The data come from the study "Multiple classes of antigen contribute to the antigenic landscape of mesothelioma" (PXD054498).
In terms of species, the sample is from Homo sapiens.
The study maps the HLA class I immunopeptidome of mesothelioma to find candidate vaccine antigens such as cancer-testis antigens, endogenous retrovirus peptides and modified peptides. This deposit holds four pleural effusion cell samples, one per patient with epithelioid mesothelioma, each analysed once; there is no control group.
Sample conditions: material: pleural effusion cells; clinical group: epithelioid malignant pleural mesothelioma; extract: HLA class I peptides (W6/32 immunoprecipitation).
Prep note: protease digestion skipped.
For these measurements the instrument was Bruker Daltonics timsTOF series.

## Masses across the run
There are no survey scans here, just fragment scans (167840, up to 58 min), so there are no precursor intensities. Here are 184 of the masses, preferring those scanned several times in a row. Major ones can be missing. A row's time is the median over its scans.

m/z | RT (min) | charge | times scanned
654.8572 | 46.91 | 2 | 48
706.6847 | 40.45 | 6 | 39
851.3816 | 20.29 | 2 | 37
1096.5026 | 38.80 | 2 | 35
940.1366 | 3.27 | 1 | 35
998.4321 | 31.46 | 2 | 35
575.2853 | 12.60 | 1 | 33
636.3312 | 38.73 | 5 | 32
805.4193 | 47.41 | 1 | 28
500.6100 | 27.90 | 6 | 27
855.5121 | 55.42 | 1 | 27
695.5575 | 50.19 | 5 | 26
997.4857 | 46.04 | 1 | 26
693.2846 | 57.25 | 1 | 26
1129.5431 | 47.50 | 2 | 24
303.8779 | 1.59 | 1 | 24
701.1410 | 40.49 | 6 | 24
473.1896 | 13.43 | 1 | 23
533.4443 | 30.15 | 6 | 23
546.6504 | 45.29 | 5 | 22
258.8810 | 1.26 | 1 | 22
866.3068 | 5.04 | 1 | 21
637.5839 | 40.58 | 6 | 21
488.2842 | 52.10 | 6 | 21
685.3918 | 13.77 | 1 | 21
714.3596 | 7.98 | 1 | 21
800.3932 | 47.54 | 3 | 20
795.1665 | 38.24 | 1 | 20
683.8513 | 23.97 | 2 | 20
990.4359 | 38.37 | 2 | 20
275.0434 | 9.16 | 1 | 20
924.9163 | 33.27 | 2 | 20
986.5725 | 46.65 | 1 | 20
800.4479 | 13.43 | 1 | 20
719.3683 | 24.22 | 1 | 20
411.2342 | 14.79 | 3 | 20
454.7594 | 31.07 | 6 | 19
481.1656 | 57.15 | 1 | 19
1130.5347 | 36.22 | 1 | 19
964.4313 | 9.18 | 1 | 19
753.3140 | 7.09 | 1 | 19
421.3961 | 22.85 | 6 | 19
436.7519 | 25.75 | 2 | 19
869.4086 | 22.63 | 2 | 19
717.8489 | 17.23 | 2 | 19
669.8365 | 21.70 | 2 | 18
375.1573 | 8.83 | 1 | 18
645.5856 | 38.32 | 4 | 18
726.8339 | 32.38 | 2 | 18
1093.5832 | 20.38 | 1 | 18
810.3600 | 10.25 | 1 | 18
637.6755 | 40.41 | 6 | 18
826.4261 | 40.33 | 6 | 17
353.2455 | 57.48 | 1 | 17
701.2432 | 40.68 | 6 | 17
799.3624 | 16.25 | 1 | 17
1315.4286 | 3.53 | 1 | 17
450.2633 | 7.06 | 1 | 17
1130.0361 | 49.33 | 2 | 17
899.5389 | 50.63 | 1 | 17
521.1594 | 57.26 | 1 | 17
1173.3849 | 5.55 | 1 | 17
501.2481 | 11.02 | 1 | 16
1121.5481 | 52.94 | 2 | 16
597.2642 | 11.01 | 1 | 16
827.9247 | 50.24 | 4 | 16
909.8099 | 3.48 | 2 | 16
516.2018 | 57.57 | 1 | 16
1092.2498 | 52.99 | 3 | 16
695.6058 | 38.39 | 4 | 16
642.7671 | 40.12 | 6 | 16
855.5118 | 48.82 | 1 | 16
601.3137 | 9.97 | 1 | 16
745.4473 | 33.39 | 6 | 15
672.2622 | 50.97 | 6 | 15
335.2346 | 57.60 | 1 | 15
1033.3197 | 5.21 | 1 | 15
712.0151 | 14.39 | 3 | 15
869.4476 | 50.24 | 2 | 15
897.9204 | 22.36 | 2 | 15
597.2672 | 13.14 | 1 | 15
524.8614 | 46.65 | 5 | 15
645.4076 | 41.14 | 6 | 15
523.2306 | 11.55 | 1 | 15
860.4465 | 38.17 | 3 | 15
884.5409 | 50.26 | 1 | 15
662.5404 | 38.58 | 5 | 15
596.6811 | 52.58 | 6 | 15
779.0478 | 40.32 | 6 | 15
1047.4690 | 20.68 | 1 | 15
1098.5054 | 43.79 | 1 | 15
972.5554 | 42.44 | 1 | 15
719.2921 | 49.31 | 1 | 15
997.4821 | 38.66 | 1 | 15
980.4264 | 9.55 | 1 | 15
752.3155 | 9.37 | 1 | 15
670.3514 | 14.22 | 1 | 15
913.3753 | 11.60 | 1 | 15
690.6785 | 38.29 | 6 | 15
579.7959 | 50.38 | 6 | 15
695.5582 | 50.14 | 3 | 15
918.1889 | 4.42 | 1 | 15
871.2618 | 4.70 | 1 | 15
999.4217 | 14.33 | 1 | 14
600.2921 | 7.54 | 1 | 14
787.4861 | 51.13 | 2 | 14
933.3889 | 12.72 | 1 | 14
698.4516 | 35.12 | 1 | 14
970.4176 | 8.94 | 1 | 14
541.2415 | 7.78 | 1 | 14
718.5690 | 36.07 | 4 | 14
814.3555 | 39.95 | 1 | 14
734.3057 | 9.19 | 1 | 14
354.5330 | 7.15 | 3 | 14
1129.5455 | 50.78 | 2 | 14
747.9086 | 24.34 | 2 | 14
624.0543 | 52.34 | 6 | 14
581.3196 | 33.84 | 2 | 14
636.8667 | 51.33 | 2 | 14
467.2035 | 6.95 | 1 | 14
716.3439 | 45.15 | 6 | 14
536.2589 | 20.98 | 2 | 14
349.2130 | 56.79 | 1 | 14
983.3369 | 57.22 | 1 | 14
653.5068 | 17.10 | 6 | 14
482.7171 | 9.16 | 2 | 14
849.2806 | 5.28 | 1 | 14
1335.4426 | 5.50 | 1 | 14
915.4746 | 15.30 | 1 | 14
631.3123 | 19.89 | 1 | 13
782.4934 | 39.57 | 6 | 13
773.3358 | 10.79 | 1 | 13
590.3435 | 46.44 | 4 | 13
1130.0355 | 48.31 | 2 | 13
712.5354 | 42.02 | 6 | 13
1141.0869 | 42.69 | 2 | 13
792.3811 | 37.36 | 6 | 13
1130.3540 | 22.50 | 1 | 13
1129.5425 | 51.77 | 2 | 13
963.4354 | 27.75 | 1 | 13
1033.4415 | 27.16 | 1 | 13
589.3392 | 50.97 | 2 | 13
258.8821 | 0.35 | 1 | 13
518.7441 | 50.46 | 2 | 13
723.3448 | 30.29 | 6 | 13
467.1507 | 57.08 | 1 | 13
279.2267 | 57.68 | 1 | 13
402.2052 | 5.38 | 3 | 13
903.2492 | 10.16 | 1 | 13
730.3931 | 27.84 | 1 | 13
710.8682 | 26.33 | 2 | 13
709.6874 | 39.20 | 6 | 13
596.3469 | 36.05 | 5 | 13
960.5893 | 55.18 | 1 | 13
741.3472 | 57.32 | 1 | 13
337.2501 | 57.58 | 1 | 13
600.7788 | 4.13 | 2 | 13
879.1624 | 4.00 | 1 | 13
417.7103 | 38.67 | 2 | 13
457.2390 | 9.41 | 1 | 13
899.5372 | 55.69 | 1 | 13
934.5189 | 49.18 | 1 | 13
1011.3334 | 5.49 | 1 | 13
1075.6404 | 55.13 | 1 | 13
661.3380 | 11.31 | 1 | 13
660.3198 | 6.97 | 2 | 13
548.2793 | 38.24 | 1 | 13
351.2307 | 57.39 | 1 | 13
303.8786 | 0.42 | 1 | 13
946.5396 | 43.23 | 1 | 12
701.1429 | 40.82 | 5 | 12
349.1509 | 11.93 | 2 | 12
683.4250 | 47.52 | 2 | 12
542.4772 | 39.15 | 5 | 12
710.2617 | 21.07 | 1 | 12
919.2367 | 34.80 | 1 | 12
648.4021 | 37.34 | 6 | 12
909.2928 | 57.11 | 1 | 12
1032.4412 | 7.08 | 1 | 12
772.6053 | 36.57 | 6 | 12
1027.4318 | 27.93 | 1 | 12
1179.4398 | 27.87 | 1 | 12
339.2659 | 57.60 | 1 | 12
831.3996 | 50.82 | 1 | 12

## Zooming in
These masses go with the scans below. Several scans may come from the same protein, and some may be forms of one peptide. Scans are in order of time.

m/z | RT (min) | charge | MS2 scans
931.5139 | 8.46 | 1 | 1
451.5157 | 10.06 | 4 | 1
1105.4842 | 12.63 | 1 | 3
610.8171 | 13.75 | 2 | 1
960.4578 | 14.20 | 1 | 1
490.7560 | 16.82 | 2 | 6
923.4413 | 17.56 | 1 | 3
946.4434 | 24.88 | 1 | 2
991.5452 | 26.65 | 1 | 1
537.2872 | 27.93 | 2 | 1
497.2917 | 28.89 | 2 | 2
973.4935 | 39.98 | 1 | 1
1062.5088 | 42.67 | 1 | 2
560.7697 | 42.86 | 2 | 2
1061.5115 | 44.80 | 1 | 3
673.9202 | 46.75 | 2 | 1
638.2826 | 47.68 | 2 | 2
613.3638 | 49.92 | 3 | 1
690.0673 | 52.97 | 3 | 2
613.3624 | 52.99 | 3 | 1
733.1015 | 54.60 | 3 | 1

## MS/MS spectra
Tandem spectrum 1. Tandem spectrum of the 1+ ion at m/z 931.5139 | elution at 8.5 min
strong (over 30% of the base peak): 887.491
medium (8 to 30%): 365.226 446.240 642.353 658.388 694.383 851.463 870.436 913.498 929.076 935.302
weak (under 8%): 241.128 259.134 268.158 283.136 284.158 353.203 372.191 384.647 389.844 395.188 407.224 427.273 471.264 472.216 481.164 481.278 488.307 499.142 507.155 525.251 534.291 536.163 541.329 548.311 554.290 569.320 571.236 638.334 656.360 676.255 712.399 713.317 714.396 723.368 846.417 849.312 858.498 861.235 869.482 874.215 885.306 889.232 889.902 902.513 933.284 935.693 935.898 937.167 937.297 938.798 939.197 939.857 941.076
ID: TTAPVVSTR
Estimated confidence: 90%
Could also be: none close
Protein: Keratin, type II cuticular Hb6 (KRT86, O43790) (or a close relative), a common contaminant
Peak labels: 658.388 = y6+; 569.320 = b6+; 656.360 = b7+ +S; 712.399 = y7-NH3+; 638.334 = b7-H2O+; 541.329 = a6+; 913.498 = prec-H2O+

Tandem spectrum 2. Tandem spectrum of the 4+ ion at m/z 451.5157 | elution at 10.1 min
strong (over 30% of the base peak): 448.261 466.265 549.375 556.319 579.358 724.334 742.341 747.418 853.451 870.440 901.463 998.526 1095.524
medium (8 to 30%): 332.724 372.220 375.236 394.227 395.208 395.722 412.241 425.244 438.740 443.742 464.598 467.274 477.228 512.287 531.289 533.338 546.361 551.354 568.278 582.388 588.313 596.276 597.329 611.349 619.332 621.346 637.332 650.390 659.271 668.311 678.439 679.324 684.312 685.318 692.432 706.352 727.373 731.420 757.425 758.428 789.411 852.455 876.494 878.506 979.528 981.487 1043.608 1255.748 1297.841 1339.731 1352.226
ID: HSKIIIIKKGHAKDSQ
Estimated confidence: 98%
Could also be: none close
Protein: Insulin-like growth factor-binding protein 3 (IGFBP3, P17936)
Peak labels: 477.228 = y4+; 685.318 = y6+ +HA; 742.341 = y7+ +G; 870.440 = y8+ +K; 998.526 = y9+ +K; 556.319 = y10++ +I; 466.265 = b4+; 579.358 = b5+ +I; 692.432 = b6+ +I; 668.311 = y6-NH3+; 724.334 = y7-H2O+; 981.487 = y9-NH3+; 448.261 = b4-H2O+; 551.354 = b10-NH3++; 467.274 = b4+ M+1

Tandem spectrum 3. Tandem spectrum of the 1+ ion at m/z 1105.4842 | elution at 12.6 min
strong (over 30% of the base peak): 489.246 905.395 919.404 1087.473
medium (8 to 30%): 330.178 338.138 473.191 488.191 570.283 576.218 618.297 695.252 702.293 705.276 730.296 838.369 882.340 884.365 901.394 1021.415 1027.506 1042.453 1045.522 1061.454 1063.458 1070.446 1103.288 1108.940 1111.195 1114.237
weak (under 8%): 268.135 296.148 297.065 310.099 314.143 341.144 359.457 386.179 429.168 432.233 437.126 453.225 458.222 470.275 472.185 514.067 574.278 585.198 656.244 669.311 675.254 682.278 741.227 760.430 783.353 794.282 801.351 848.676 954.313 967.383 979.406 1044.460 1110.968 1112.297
ID: AEGTEEGARW
Estimated confidence: 99%
Could also be: none close
Protein: Protein OS-9 (OS9, Q13438)
Peak labels: 432.233 = y3+ +ARW; 489.246 = y4+ +G; 618.297 = y5+ +E; 905.395 = y8+ +GTE; 488.191 = b5+; 901.394 = b9+; 730.296 = y6-NH3+; 656.244 = b7-H2O+; 884.365 = b9-NH3+; 1087.473 = prec-H2O+

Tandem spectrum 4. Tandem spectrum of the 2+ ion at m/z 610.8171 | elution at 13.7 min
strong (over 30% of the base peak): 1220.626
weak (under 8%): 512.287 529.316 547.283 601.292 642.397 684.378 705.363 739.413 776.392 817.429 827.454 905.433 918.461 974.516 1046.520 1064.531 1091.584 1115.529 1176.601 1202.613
ID: ETFSNLPRTR
Estimated confidence: 90%
Could also be: none close
Protein: NEDD4 family-interacting protein 1 (NDFIP1, Q9BT67)
Peak labels: 529.316 = y4+; 642.397 = y5+ +L; 1091.584 = y9+; 1046.520 = b9+; 512.287 = y4-NH3+; 739.413 = y6-NH3+; 1220.626 = prec+

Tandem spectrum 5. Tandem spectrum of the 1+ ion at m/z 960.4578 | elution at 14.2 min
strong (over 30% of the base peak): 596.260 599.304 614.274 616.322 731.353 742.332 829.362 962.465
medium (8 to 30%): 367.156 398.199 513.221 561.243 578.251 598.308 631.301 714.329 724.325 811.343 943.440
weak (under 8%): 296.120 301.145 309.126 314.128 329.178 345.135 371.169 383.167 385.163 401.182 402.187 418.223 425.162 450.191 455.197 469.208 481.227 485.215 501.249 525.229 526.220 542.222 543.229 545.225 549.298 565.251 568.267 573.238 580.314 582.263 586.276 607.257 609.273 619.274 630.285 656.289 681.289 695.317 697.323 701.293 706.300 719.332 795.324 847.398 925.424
ID: TQDPTAQSL
Estimated confidence: 99%
Could also be: none close
Protein: von Willebrand factor A domain-containing protein 8 (VWA8, A3KMH1)
Peak labels: 418.223 = y4+; 616.322 = y6+ +PT; 731.353 = y7+ +D; 345.135 = b3+ +TQD; 543.229 = b5+ +PT; 614.274 = b6+ +A; 742.332 = b7+ +Q; 829.362 = b8+ +S; 329.178 = y3-H2O+; 501.249 = y5-H2O+; 598.308 = y6-H2O+; 599.304 = y6-NH3+; 714.329 = y7-NH3+; 425.162 = b4-NH3+; 525.229 = b5-H2O+; 526.220 = b5-NH3+; 596.260 = b6-H2O+; 724.325 = b7-H2O+; 811.343 = b8-H2O+; 586.276 = a6+; 943.440 = prec-NH3+; 296.120 = internal DPT-H2O; 301.145 = internal TAQ; 314.128 = internal DPT; 385.163 = internal DPTA; 398.199 = internal PTAQ

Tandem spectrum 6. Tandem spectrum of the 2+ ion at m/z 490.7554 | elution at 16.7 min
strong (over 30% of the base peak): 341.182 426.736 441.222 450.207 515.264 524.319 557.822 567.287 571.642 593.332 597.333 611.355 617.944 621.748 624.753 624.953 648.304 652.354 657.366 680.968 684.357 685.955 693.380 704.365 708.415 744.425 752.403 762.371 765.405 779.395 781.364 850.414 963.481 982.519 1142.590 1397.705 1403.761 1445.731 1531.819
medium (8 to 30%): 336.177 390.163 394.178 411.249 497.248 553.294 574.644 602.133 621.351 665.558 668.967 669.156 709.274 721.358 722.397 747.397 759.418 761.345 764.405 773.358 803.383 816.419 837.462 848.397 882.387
ID: no peptide assigned

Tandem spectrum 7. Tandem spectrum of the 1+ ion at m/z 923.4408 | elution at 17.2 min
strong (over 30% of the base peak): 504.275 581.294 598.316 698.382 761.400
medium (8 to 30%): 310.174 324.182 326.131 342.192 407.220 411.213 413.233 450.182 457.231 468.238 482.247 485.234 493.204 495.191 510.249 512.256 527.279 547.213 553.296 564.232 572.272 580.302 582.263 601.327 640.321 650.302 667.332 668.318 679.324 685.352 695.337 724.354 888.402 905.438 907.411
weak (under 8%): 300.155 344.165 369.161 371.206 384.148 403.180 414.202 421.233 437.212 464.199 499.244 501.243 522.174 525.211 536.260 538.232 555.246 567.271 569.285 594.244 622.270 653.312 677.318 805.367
ID: EVIANASGY
Estimated confidence: 99%
Could also be: none close
Protein: Dermatan-sulfate epimerase (DSE, Q9UL01)
Peak labels: 326.131 = y3+ +SGY; 582.263 = y6+ +ANA; 695.337 = y7+ +I; 342.192 = b3+ +EVI; 413.233 = b4+ +A; 527.279 = b5+ +N; 598.316 = b6+ +A; 685.352 = b7+ +S; 493.204 = y5-H2O+; 564.232 = y6-H2O+; 677.318 = y7-H2O+; 510.249 = b5-NH3+; 580.302 = b6-H2O+; 581.294 = b6-NH3+; 667.332 = b7-H2O+; 668.318 = b7-NH3+; 724.354 = b8-H2O+; 905.438 = prec-H2O+

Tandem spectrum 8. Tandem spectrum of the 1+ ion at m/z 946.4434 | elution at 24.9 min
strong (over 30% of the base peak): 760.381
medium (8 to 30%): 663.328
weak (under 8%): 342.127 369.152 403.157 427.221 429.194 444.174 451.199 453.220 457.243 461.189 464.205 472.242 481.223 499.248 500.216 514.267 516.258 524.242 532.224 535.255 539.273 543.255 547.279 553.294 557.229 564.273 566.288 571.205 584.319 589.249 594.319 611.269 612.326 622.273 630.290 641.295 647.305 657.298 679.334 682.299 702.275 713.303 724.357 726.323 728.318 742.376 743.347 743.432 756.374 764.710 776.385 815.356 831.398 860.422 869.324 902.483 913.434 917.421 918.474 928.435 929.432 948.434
ID: DAPPPYSSI
Estimated confidence: 99%
Could also be: none close
Protein: NEDD4 family-interacting protein 1 (NDFIP1, Q9BT67)
Peak labels: 566.288 = y5+; 663.328 = y6+ +P; 760.381 = y7+ +P; 831.398 = y8+ +A; 641.295 = b6+; 728.318 = b7+ +S; 815.356 = b8+ +S; 451.199 = y4-H2O+; 742.376 = y7-H2O+; 928.435 = prec-H2O+; 929.432 = prec-NH3+

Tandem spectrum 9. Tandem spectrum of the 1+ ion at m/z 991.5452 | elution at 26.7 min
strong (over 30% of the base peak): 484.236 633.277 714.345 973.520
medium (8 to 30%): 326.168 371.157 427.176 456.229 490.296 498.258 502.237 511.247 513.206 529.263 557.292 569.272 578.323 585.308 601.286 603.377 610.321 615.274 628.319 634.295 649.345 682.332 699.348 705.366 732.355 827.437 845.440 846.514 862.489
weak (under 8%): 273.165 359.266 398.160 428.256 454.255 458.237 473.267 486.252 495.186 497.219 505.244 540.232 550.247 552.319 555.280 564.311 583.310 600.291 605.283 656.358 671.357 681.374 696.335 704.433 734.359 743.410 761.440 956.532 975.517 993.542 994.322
ID: ETGTLMVLK
Estimated confidence: 99%
Could also be: none close
Protein: Dual adapter for phosphotyrosine and 3-phosphotyrosine and 3-phosphoinositide (DAPP1, Q9UN19)
Peak labels: 359.266 = y3+ +VLK; 490.296 = y4+ +M; 603.377 = y5+ +L; 704.433 = y6+ +T; 761.440 = y7+ +G; 862.489 = y8+ +T; 502.237 = b5+; 633.277 = b6+ +M; 732.355 = b7+ +V; 845.440 = b8+ +L; 473.267 = y4-NH3+; 743.410 = y7-H2O+; 371.157 = b4-H2O+; 484.236 = b5-H2O+; 615.274 = b6-H2O+; 714.345 = b7-H2O+; 827.437 = b8-H2O+; 605.283 = a6+; 973.520 = prec-H2O+
Probable co-eluting peptide: ETIANVAKF, charge 1, m/z 992.54; its peaks: 578.323 = y5+; 628.319 = b6+; 649.345 = y6+; 699.348 = b7+

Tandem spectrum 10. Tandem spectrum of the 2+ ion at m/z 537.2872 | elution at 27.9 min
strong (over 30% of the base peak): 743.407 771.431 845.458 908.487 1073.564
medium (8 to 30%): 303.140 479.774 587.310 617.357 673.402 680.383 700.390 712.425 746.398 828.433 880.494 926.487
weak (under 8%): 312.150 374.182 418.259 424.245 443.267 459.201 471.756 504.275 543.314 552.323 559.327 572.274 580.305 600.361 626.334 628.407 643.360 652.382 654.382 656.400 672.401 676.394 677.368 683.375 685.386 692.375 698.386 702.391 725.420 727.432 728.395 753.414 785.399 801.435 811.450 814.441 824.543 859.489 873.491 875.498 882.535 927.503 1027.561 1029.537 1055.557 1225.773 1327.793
ID: DLTTRIAHF
Estimated confidence: 99%
Could also be: none close
Protein: Eukaryotic translation initiation factor 3 subunit E (EIF3E, P60228)
Peak labels: 303.140 = y2+ +HF; 374.182 = y3+ +A; 643.360 = y5+ +RI; 845.458 = y7+ +TT; 479.774 = y8++ +L; 587.310 = b5+; 700.390 = b6+ +I; 771.431 = b7+ +A; 908.487 = b8+ +H; 626.334 = y5-NH3+; 828.433 = y7-NH3+; 312.150 = b3-H2O+; 683.375 = b6-NH3+; 753.414 = b7-H2O+; 672.401 = a6+; 880.494 = a8+; 1073.564 = prec+

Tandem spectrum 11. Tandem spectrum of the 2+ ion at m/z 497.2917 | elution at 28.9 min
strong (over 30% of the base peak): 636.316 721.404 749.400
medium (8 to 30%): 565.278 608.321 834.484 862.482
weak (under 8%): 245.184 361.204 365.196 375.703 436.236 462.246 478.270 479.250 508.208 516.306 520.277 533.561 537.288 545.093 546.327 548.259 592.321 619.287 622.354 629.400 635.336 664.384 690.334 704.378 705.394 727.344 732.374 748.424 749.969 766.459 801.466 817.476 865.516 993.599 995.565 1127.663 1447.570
ID: RHAAEALLL
Estimated confidence: 99%
Could also be: none close
Protein: Dual adapter for phosphotyrosine and 3-phosphotyrosine and 3-phosphoinositide (DAPP1, Q9UN19)
Peak labels: 245.184 = y2+ +LL; 365.196 = b3+ +RHA; 436.236 = b4+ +A; 565.278 = b5+ +E; 636.316 = b6+ +A; 749.400 = b7+ +L; 862.482 = b8+ +L; 548.259 = b5-NH3+; 619.287 = b6-NH3+; 732.374 = b7-NH3+; 537.288 = a5+; 608.321 = a6+; 721.404 = a7+; 834.484 = a8+

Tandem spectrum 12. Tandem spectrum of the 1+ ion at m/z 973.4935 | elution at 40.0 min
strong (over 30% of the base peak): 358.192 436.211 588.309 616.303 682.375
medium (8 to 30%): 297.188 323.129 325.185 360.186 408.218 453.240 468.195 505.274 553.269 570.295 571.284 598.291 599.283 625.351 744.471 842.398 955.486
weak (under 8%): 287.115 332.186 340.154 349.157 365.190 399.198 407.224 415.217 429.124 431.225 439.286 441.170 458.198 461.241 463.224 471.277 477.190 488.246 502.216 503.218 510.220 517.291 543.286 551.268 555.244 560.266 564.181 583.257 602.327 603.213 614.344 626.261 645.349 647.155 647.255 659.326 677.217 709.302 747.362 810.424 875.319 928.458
ID: YQGPGIPEL
Estimated confidence: 99%
Could also be: none close
Protein: Protein OS-9 (OS9, Q13438)
Peak labels: 358.192 = y3+ +PEL; 471.277 = y4+ +I; 625.351 = y6+ +PG; 682.375 = y7+ +G; 810.424 = y8+ +Q; 349.157 = b3+ +YQG; 503.218 = b5+ +PG; 616.303 = b6+ +I; 842.398 = b8+ +PE; 598.291 = b6-H2O+; 599.283 = b6-NH3+; 588.309 = a6+; 955.486 = prec-H2O+; 325.185 = internal GPGI; 340.154 = internal QGPG

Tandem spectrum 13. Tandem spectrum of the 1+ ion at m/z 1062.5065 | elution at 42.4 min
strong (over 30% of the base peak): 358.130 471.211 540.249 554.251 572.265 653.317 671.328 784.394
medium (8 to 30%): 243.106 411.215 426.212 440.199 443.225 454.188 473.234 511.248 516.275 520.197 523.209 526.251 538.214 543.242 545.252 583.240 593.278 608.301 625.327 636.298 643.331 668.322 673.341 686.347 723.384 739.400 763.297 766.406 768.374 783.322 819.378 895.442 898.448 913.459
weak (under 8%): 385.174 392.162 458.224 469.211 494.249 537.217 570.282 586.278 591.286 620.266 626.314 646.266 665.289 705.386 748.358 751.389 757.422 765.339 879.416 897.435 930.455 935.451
ID: NQDLTVLEM
Estimated confidence: 99%
Could also be: none close
Protein: Protein OS-9 (OS9, Q13438)
Peak labels: 705.386 = y6+; 243.106 = b2+ +NQ; 358.130 = b3+ +D; 471.211 = b4+ +L; 572.265 = b5+ +T; 671.328 = b6+ +V; 784.394 = b7+ +L; 913.459 = b8+ +E; 473.234 = y4-H2O+; 930.455 = y8-H2O+; 454.188 = b4-NH3+; 554.251 = b5-H2O+; 653.317 = b6-H2O+; 766.406 = b7-H2O+; 895.442 = b8-H2O+; 443.225 = a4+; 643.331 = a6+; 458.224 = internal QDLT

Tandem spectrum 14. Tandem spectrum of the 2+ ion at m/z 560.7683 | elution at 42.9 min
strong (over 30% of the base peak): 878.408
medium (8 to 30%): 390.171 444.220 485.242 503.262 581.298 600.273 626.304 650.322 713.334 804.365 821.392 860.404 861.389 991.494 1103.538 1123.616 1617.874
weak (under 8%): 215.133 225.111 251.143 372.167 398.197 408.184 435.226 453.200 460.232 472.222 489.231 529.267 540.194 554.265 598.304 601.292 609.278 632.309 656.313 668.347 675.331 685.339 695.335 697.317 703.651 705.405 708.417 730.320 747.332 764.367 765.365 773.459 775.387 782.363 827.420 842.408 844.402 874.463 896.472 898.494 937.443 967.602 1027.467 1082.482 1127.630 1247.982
ID: no reliable match

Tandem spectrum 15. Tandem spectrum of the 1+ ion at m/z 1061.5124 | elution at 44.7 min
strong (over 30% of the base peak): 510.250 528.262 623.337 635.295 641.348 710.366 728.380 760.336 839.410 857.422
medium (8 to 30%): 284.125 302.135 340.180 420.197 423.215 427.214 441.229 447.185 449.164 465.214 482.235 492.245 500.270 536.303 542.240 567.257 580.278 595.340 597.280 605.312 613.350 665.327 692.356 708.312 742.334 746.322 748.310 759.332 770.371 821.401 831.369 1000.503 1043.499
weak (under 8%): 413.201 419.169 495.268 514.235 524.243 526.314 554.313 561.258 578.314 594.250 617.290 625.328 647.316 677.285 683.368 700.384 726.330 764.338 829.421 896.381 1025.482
ID: SPIETLSEW
Estimated confidence: 99%
Could also be: none close
Protein: Protein Wiz (WIZ, O95785)
Peak labels: 635.295 = y5+; 764.338 = y6+ +E; 427.214 = b4+; 528.262 = b5+ +T; 641.348 = b6+ +L; 728.380 = b7+ +S; 857.422 = b8+ +E; 617.290 = y5-H2O+; 746.322 = y6-H2O+; 510.250 = b5-H2O+; 623.337 = b6-H2O+; 710.366 = b7-H2O+; 839.410 = b8-H2O+; 500.270 = a5+; 613.350 = a6+; 700.384 = a7+; 829.421 = a8+; 1043.499 = prec-H2O+; 340.180 = internal PIE; 441.229 = internal PIET; 554.313 = internal PIETL

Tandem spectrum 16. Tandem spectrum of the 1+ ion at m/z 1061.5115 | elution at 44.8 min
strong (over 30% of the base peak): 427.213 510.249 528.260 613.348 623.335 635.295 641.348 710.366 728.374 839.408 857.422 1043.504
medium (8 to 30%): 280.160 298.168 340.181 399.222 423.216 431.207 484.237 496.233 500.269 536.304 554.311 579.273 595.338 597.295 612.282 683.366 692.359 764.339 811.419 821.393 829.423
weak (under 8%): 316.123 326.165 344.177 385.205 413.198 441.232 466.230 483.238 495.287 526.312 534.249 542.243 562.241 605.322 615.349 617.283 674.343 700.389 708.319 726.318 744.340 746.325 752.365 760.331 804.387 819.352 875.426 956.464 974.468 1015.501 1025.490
The same precursor as scan 15 and at about the same time. The peaks in common include scan 15's b4+, b5+, b6+, b7+, b8+, y5+ and y6+.
ID: SPIETLSEW
Estimated confidence: 99%
Could also be: none close
Protein: Protein Wiz (WIZ, O95785)
Peak labels: 534.249 = y4+; 635.295 = y5+ +T; 764.339 = y6+ +E; 974.468 = y8+ +PI; 298.168 = b3+ +SPI; 427.213 = b4+ +E; 528.260 = b5+ +T; 641.348 = b6+ +L; 728.374 = b7+ +S; 857.422 = b8+ +E; 316.123 = y2-H2O+; 617.283 = y5-H2O+; 746.325 = y6-H2O+; 956.464 = y8-H2O+; 510.249 = b5-H2O+; 623.335 = b6-H2O+; 710.366 = b7-H2O+; 839.408 = b8-H2O+; 399.222 = a4+; 500.269 = a5+; 613.348 = a6+; 700.389 = a7+; 829.423 = a8+; 1043.504 = prec-H2O+; 326.165 = internal IET-H2O; 340.181 = internal PIE; 344.177 = internal IET; 431.207 = internal ETLS; 441.232 = internal PIET; 554.311 = internal PIETL

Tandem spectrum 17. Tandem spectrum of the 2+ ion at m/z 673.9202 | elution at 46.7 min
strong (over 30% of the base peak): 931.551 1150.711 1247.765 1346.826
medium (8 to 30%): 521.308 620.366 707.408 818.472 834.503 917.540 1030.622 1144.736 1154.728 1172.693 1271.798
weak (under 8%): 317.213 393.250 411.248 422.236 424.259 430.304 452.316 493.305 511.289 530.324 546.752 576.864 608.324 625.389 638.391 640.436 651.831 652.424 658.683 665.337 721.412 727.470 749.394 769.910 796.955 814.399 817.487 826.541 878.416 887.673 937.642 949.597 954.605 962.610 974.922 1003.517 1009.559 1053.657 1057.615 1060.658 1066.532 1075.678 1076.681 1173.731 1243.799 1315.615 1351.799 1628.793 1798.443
ID: VPPVQVSPLIKLG
Estimated confidence: 99%
Could also be: none close
Protein: ATP synthase F(0) complex subunit e, mitochondrial (ATP5ME, P56385)
Peak labels: 317.213 = y3+ +KLG; 430.304 = y4+ +I; 640.436 = y6+ +PL; 727.470 = y7+ +S; 826.541 = y8+ +V; 954.605 = y9+ +Q; 1053.657 = y10+ +V; 1150.711 = y11+ +P; 1247.765 = y12+ +P; 393.250 = b4+; 521.308 = b5+ +Q; 620.366 = b6+ +V; 707.408 = b7+ +S; 917.540 = b9+ +PL; 1030.622 = b10+ +I; 1271.798 = b12+ +KL; 493.305 = a5+; 1243.799 = a12+; 1346.826 = prec+; 422.236 = internal PPVQ; 424.259 = internal PVQV; 452.316 = internal PLIK; 511.289 = internal PVQVS

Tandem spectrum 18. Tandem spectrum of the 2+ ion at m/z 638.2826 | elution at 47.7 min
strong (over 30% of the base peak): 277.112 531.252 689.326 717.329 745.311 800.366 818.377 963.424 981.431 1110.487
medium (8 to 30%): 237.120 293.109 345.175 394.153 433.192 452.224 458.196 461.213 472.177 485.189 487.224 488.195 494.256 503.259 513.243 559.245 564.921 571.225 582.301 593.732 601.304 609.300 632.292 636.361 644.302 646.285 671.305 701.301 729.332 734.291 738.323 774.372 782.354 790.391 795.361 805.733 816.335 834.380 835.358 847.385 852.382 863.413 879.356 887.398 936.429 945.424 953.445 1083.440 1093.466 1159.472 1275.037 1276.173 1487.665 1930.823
ID: TKDWWTYEF
Estimated confidence: 99%
Could also be: none close
Protein: Protein OS-9 (OS9, Q13438)
Peak labels: 458.196 = y3+ +YEF; 559.245 = y4+ +T; 745.311 = y5+ +W; 345.175 = b3+ +TKD; 531.252 = b4+ +W; 717.329 = b5+ +W; 818.377 = b6+ +T; 981.431 = b7+ +Y; 1110.487 = b8+ +E; 277.112 = y2-H2O+; 513.243 = b4-H2O+; 800.366 = b6-H2O+; 963.424 = b7-H2O+; 1093.466 = b8-NH3+; 503.259 = a4+; 689.326 = a5+; 790.391 = a6+; 953.445 = a7+; 293.109 = internal YE; 394.153 = internal TYE; 488.195 = internal DWW

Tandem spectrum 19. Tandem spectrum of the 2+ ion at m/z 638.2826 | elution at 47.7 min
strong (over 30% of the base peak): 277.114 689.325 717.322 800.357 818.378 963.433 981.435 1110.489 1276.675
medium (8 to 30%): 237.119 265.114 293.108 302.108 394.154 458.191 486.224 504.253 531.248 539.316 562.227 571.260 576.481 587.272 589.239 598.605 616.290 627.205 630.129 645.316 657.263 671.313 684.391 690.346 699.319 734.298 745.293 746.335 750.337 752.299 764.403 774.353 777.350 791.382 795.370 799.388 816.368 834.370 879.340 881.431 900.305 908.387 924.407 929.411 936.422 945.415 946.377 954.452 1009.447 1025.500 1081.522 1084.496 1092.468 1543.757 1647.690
Same precursor as scan 18 and at about the same time. Shared peaks include that scan's b4+, b5+, b6+, b7+, b8+ and y3+.
ID: TKDWWTYEF
Estimated confidence: 99%
Could also be: none close
Protein: Protein OS-9 (OS9, Q13438)
Peak labels: 458.191 = y3+ +YEF; 745.293 = y5+ +WT; 531.248 = b4+; 717.322 = b5+ +W; 818.378 = b6+ +T; 981.435 = b7+ +Y; 1110.489 = b8+ +E; 277.114 = y2-H2O+; 699.319 = b5-H2O+; 800.357 = b6-H2O+; 963.433 = b7-H2O+; 1092.468 = b8-H2O+; 689.325 = a5+; 237.119 = internal TY-CO; 265.114 = internal TY; 293.108 = internal YE; 302.108 = internal DW; 394.154 = internal TYE; 589.239 = internal DWWT; 616.290 = internal KDWW

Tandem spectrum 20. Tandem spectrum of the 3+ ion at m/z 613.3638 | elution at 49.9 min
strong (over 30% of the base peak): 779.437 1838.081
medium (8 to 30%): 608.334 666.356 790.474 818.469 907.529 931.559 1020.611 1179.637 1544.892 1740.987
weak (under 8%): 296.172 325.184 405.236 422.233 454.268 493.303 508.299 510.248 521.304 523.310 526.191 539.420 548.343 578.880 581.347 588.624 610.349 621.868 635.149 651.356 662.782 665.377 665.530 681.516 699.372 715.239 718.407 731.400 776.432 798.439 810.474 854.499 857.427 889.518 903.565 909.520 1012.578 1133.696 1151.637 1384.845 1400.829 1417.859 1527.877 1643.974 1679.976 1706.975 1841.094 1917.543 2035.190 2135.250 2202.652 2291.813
ID: PPVQVSPLIKLGRYSAL
Estimated confidence: 99%
Could also be: none close
Protein: ATP synthase F(0) complex subunit e, mitochondrial (ATP5ME, P56385)
Peak labels: 666.356 = y6+; 779.437 = y7+ +L; 907.529 = y8+ +K; 454.268 = y8++; 1020.611 = y9+ +I; 1133.696 = y10+ +L; 1544.892 = y14+; 1643.974 = y15+ +V; 422.233 = b4+; 521.304 = b5+ +V; 608.334 = b6+ +S; 818.469 = b8+ +PL; 931.559 = b9+ +I; 1706.975 = b16+; 889.518 = y8-H2O+; 1527.877 = y14-NH3+; 493.303 = a5+; 790.474 = a8+; 903.565 = a9+; 1838.081 = prec+; 325.184 = internal PVQ

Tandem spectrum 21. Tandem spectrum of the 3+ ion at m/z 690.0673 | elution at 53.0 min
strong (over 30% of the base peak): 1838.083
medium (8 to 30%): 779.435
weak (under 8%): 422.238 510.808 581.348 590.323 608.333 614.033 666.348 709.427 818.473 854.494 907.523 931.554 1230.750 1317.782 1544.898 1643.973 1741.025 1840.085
Against scan 20, the neutral mass is about 230.11 Da heavier. Recurring here: scan 20's y6+, y7+, y8+, y14+ and y15+.
ID: MVPPVQVSPLIKLGRYSAL
Estimated confidence: 99%
Could also be: none close
Protein: ATP synthase F(0) complex subunit e, mitochondrial (ATP5ME, P56385)
Peak labels: 666.348 = y6+; 779.435 = y7+ +L; 907.523 = y8+ +K; 510.808 = y9++ +I; 1230.750 = y11+ +PL; 1317.782 = y12+ +S; 1544.898 = y14+ +QV; 1643.973 = y15+ +V; 1741.025 = y16+ +P; 1838.083 = y17+ +P; 422.238 = internal PPVQ; 608.333 = internal PPVQVS

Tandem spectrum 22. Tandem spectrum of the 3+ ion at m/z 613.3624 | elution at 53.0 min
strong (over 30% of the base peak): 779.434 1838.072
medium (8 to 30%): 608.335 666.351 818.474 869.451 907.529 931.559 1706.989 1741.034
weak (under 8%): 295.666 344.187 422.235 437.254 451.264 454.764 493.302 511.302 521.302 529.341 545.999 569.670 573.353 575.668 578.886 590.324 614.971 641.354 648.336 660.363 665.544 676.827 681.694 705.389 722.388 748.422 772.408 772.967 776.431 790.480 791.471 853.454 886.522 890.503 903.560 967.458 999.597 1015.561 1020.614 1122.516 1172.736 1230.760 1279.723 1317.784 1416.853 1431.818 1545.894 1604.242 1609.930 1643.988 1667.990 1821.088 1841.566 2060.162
Same precursor as scan 20, but 3 min later. Recurring here: that scan's b8+, b9+, b16+, y6+, y7+, y8+, y9+ and y15+.
ID: PPVQVSPLIKLGRYSAL
Estimated confidence: 99%
Could also be: none close
Protein: ATP synthase F(0) complex subunit e, mitochondrial (ATP5ME, P56385)
Peak labels: 666.351 = y6+; 779.434 = y7+ +L; 907.529 = y8+ +K; 1020.614 = y9+ +I; 1230.760 = y11+ +PL; 1317.784 = y12+ +S; 1416.853 = y13+ +V; 772.967 = y14++ +Q; 1643.988 = y15+ +V; 1741.034 = y16+ +P; 422.235 = b4+; 521.302 = b5+ +V; 608.335 = b6+ +S; 705.389 = b7+ +P; 818.474 = b8+ +L; 931.559 = b9+ +I; 1172.736 = b11+ +KL; 1706.989 = b16+; 648.336 = y6-H2O+; 890.503 = y8-NH3+; 590.324 = b6-H2O+; 790.480 = a8+; 903.560 = a9+; 1838.072 = prec+; 791.471 = a8+ M+1

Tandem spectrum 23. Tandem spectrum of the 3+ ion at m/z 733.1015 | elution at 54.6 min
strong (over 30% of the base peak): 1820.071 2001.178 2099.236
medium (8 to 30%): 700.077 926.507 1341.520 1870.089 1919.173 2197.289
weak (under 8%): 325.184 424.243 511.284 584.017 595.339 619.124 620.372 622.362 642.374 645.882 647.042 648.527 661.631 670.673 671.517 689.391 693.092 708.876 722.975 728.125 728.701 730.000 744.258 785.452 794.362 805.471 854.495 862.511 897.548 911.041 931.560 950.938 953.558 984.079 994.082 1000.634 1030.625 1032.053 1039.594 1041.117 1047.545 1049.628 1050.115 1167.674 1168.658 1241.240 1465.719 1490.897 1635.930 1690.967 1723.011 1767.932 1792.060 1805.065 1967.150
Against scan 17, this peptide measures about 850.46 Da heavier. The peaks in common include that scan's b6+ and b10+. Moved by the same mass: scan 17's y3+ to 1167.674 (y10+ here), y6+ to 1490.897 (y13+ here), y9+ to 1805.065 (y16+ here), y11+ to 2001.178 (y18+ here).
ID: VPPVQVSPLIKLGRYSALFL
Estimated confidence: 90%
Could also be: none close
Protein: ATP synthase F(0) complex subunit e, mitochondrial (ATP5ME, P56385)
Peak labels: 926.507 = y8+; 1039.594 = y9+ +L; 1167.674 = y10+ +K; 1490.897 = y13+ +PLI; 1805.065 = y16+ +QVS; 2001.178 = y18+ +PV; 1049.628 = y19++ +P; 700.077 = y19+++; 620.372 = b6+; 1030.625 = b10+; 1919.173 = b18+; 511.284 = y9-H2O++; 1041.117 = y19-NH3++; 689.391 = b7-H2O+; 2197.289 = prec+; 325.184 = internal PVQ; 1050.115 = y19++ M+1; 1168.658 = y10+ M+1

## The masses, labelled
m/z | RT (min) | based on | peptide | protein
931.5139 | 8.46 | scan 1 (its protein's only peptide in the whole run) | TTAPVVSTR | KRT86 (or a close relative), a contaminant (rests on one peptide)
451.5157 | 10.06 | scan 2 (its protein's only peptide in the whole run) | HSKIIIIKKGHAKDSQ | IGFBP3 (rests on one peptide)
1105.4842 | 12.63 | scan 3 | AEGTEEGARW | OS9
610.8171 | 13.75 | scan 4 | ETFSNLPRTR | NDFIP1
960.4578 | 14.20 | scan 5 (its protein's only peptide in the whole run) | TQDPTAQSL | VWA8 (rests on one peptide)
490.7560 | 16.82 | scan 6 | unlabelled | -
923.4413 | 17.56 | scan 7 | EVIANASGY | DSE
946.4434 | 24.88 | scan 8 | DAPPPYSSI | NDFIP1
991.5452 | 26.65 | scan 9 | ETGTLMVLK | DAPP1
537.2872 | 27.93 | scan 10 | DLTTRIAHF | EIF3E
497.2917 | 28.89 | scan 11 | RHAAEALLL | DAPP1
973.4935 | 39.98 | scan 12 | YQGPGIPEL | OS9
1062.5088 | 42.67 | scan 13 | NQDLTVLEM | OS9
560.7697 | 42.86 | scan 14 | unlabelled | -
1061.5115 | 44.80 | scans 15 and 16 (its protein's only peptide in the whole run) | SPIETLSEW | WIZ (rests on one peptide)
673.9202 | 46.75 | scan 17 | VPPVQVSPLIKLG | ATP5ME
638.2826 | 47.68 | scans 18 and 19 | TKDWWTYEF | OS9
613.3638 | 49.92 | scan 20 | PPVQVSPLIKLGRYSAL | ATP5ME
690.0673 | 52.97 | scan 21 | MVPPVQVSPLIKLGRYSAL | ATP5ME
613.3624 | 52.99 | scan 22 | PPVQVSPLIKLGRYSAL | ATP5ME
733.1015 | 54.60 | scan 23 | VPPVQVSPLIKLGRYSALFL | ATP5ME

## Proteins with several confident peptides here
- Scans 3, 12, 13, 18 and 19: 4 peptides of Protein OS-9 (OS9, Q13438). These scans cover residues 93-101, 114-122, 554-562 and 600-609 of its 667 residues.
- Scans 4 and 8: 2 peptides of NEDD4 family-interacting protein 1 (NDFIP1, Q9BT67). These scans cover residues 37-45 and 207-216 of its 221 residues.
- Scans 9 and 11: 2 peptides of Dual adapter for phosphotyrosine and 3-phosphotyrosine and 3-phosphoinositide (DAPP1, Q9UN19). These scans cover residues 42-50 and 118-126 of its 280 residues.
- Scans 17, 20, 21, 22 and 23: 4 peptides of ATP synthase F(0) complex subunit e, mitochondrial (ATP5ME, P56385). These scans cover residues 1-21 of its 69 residues.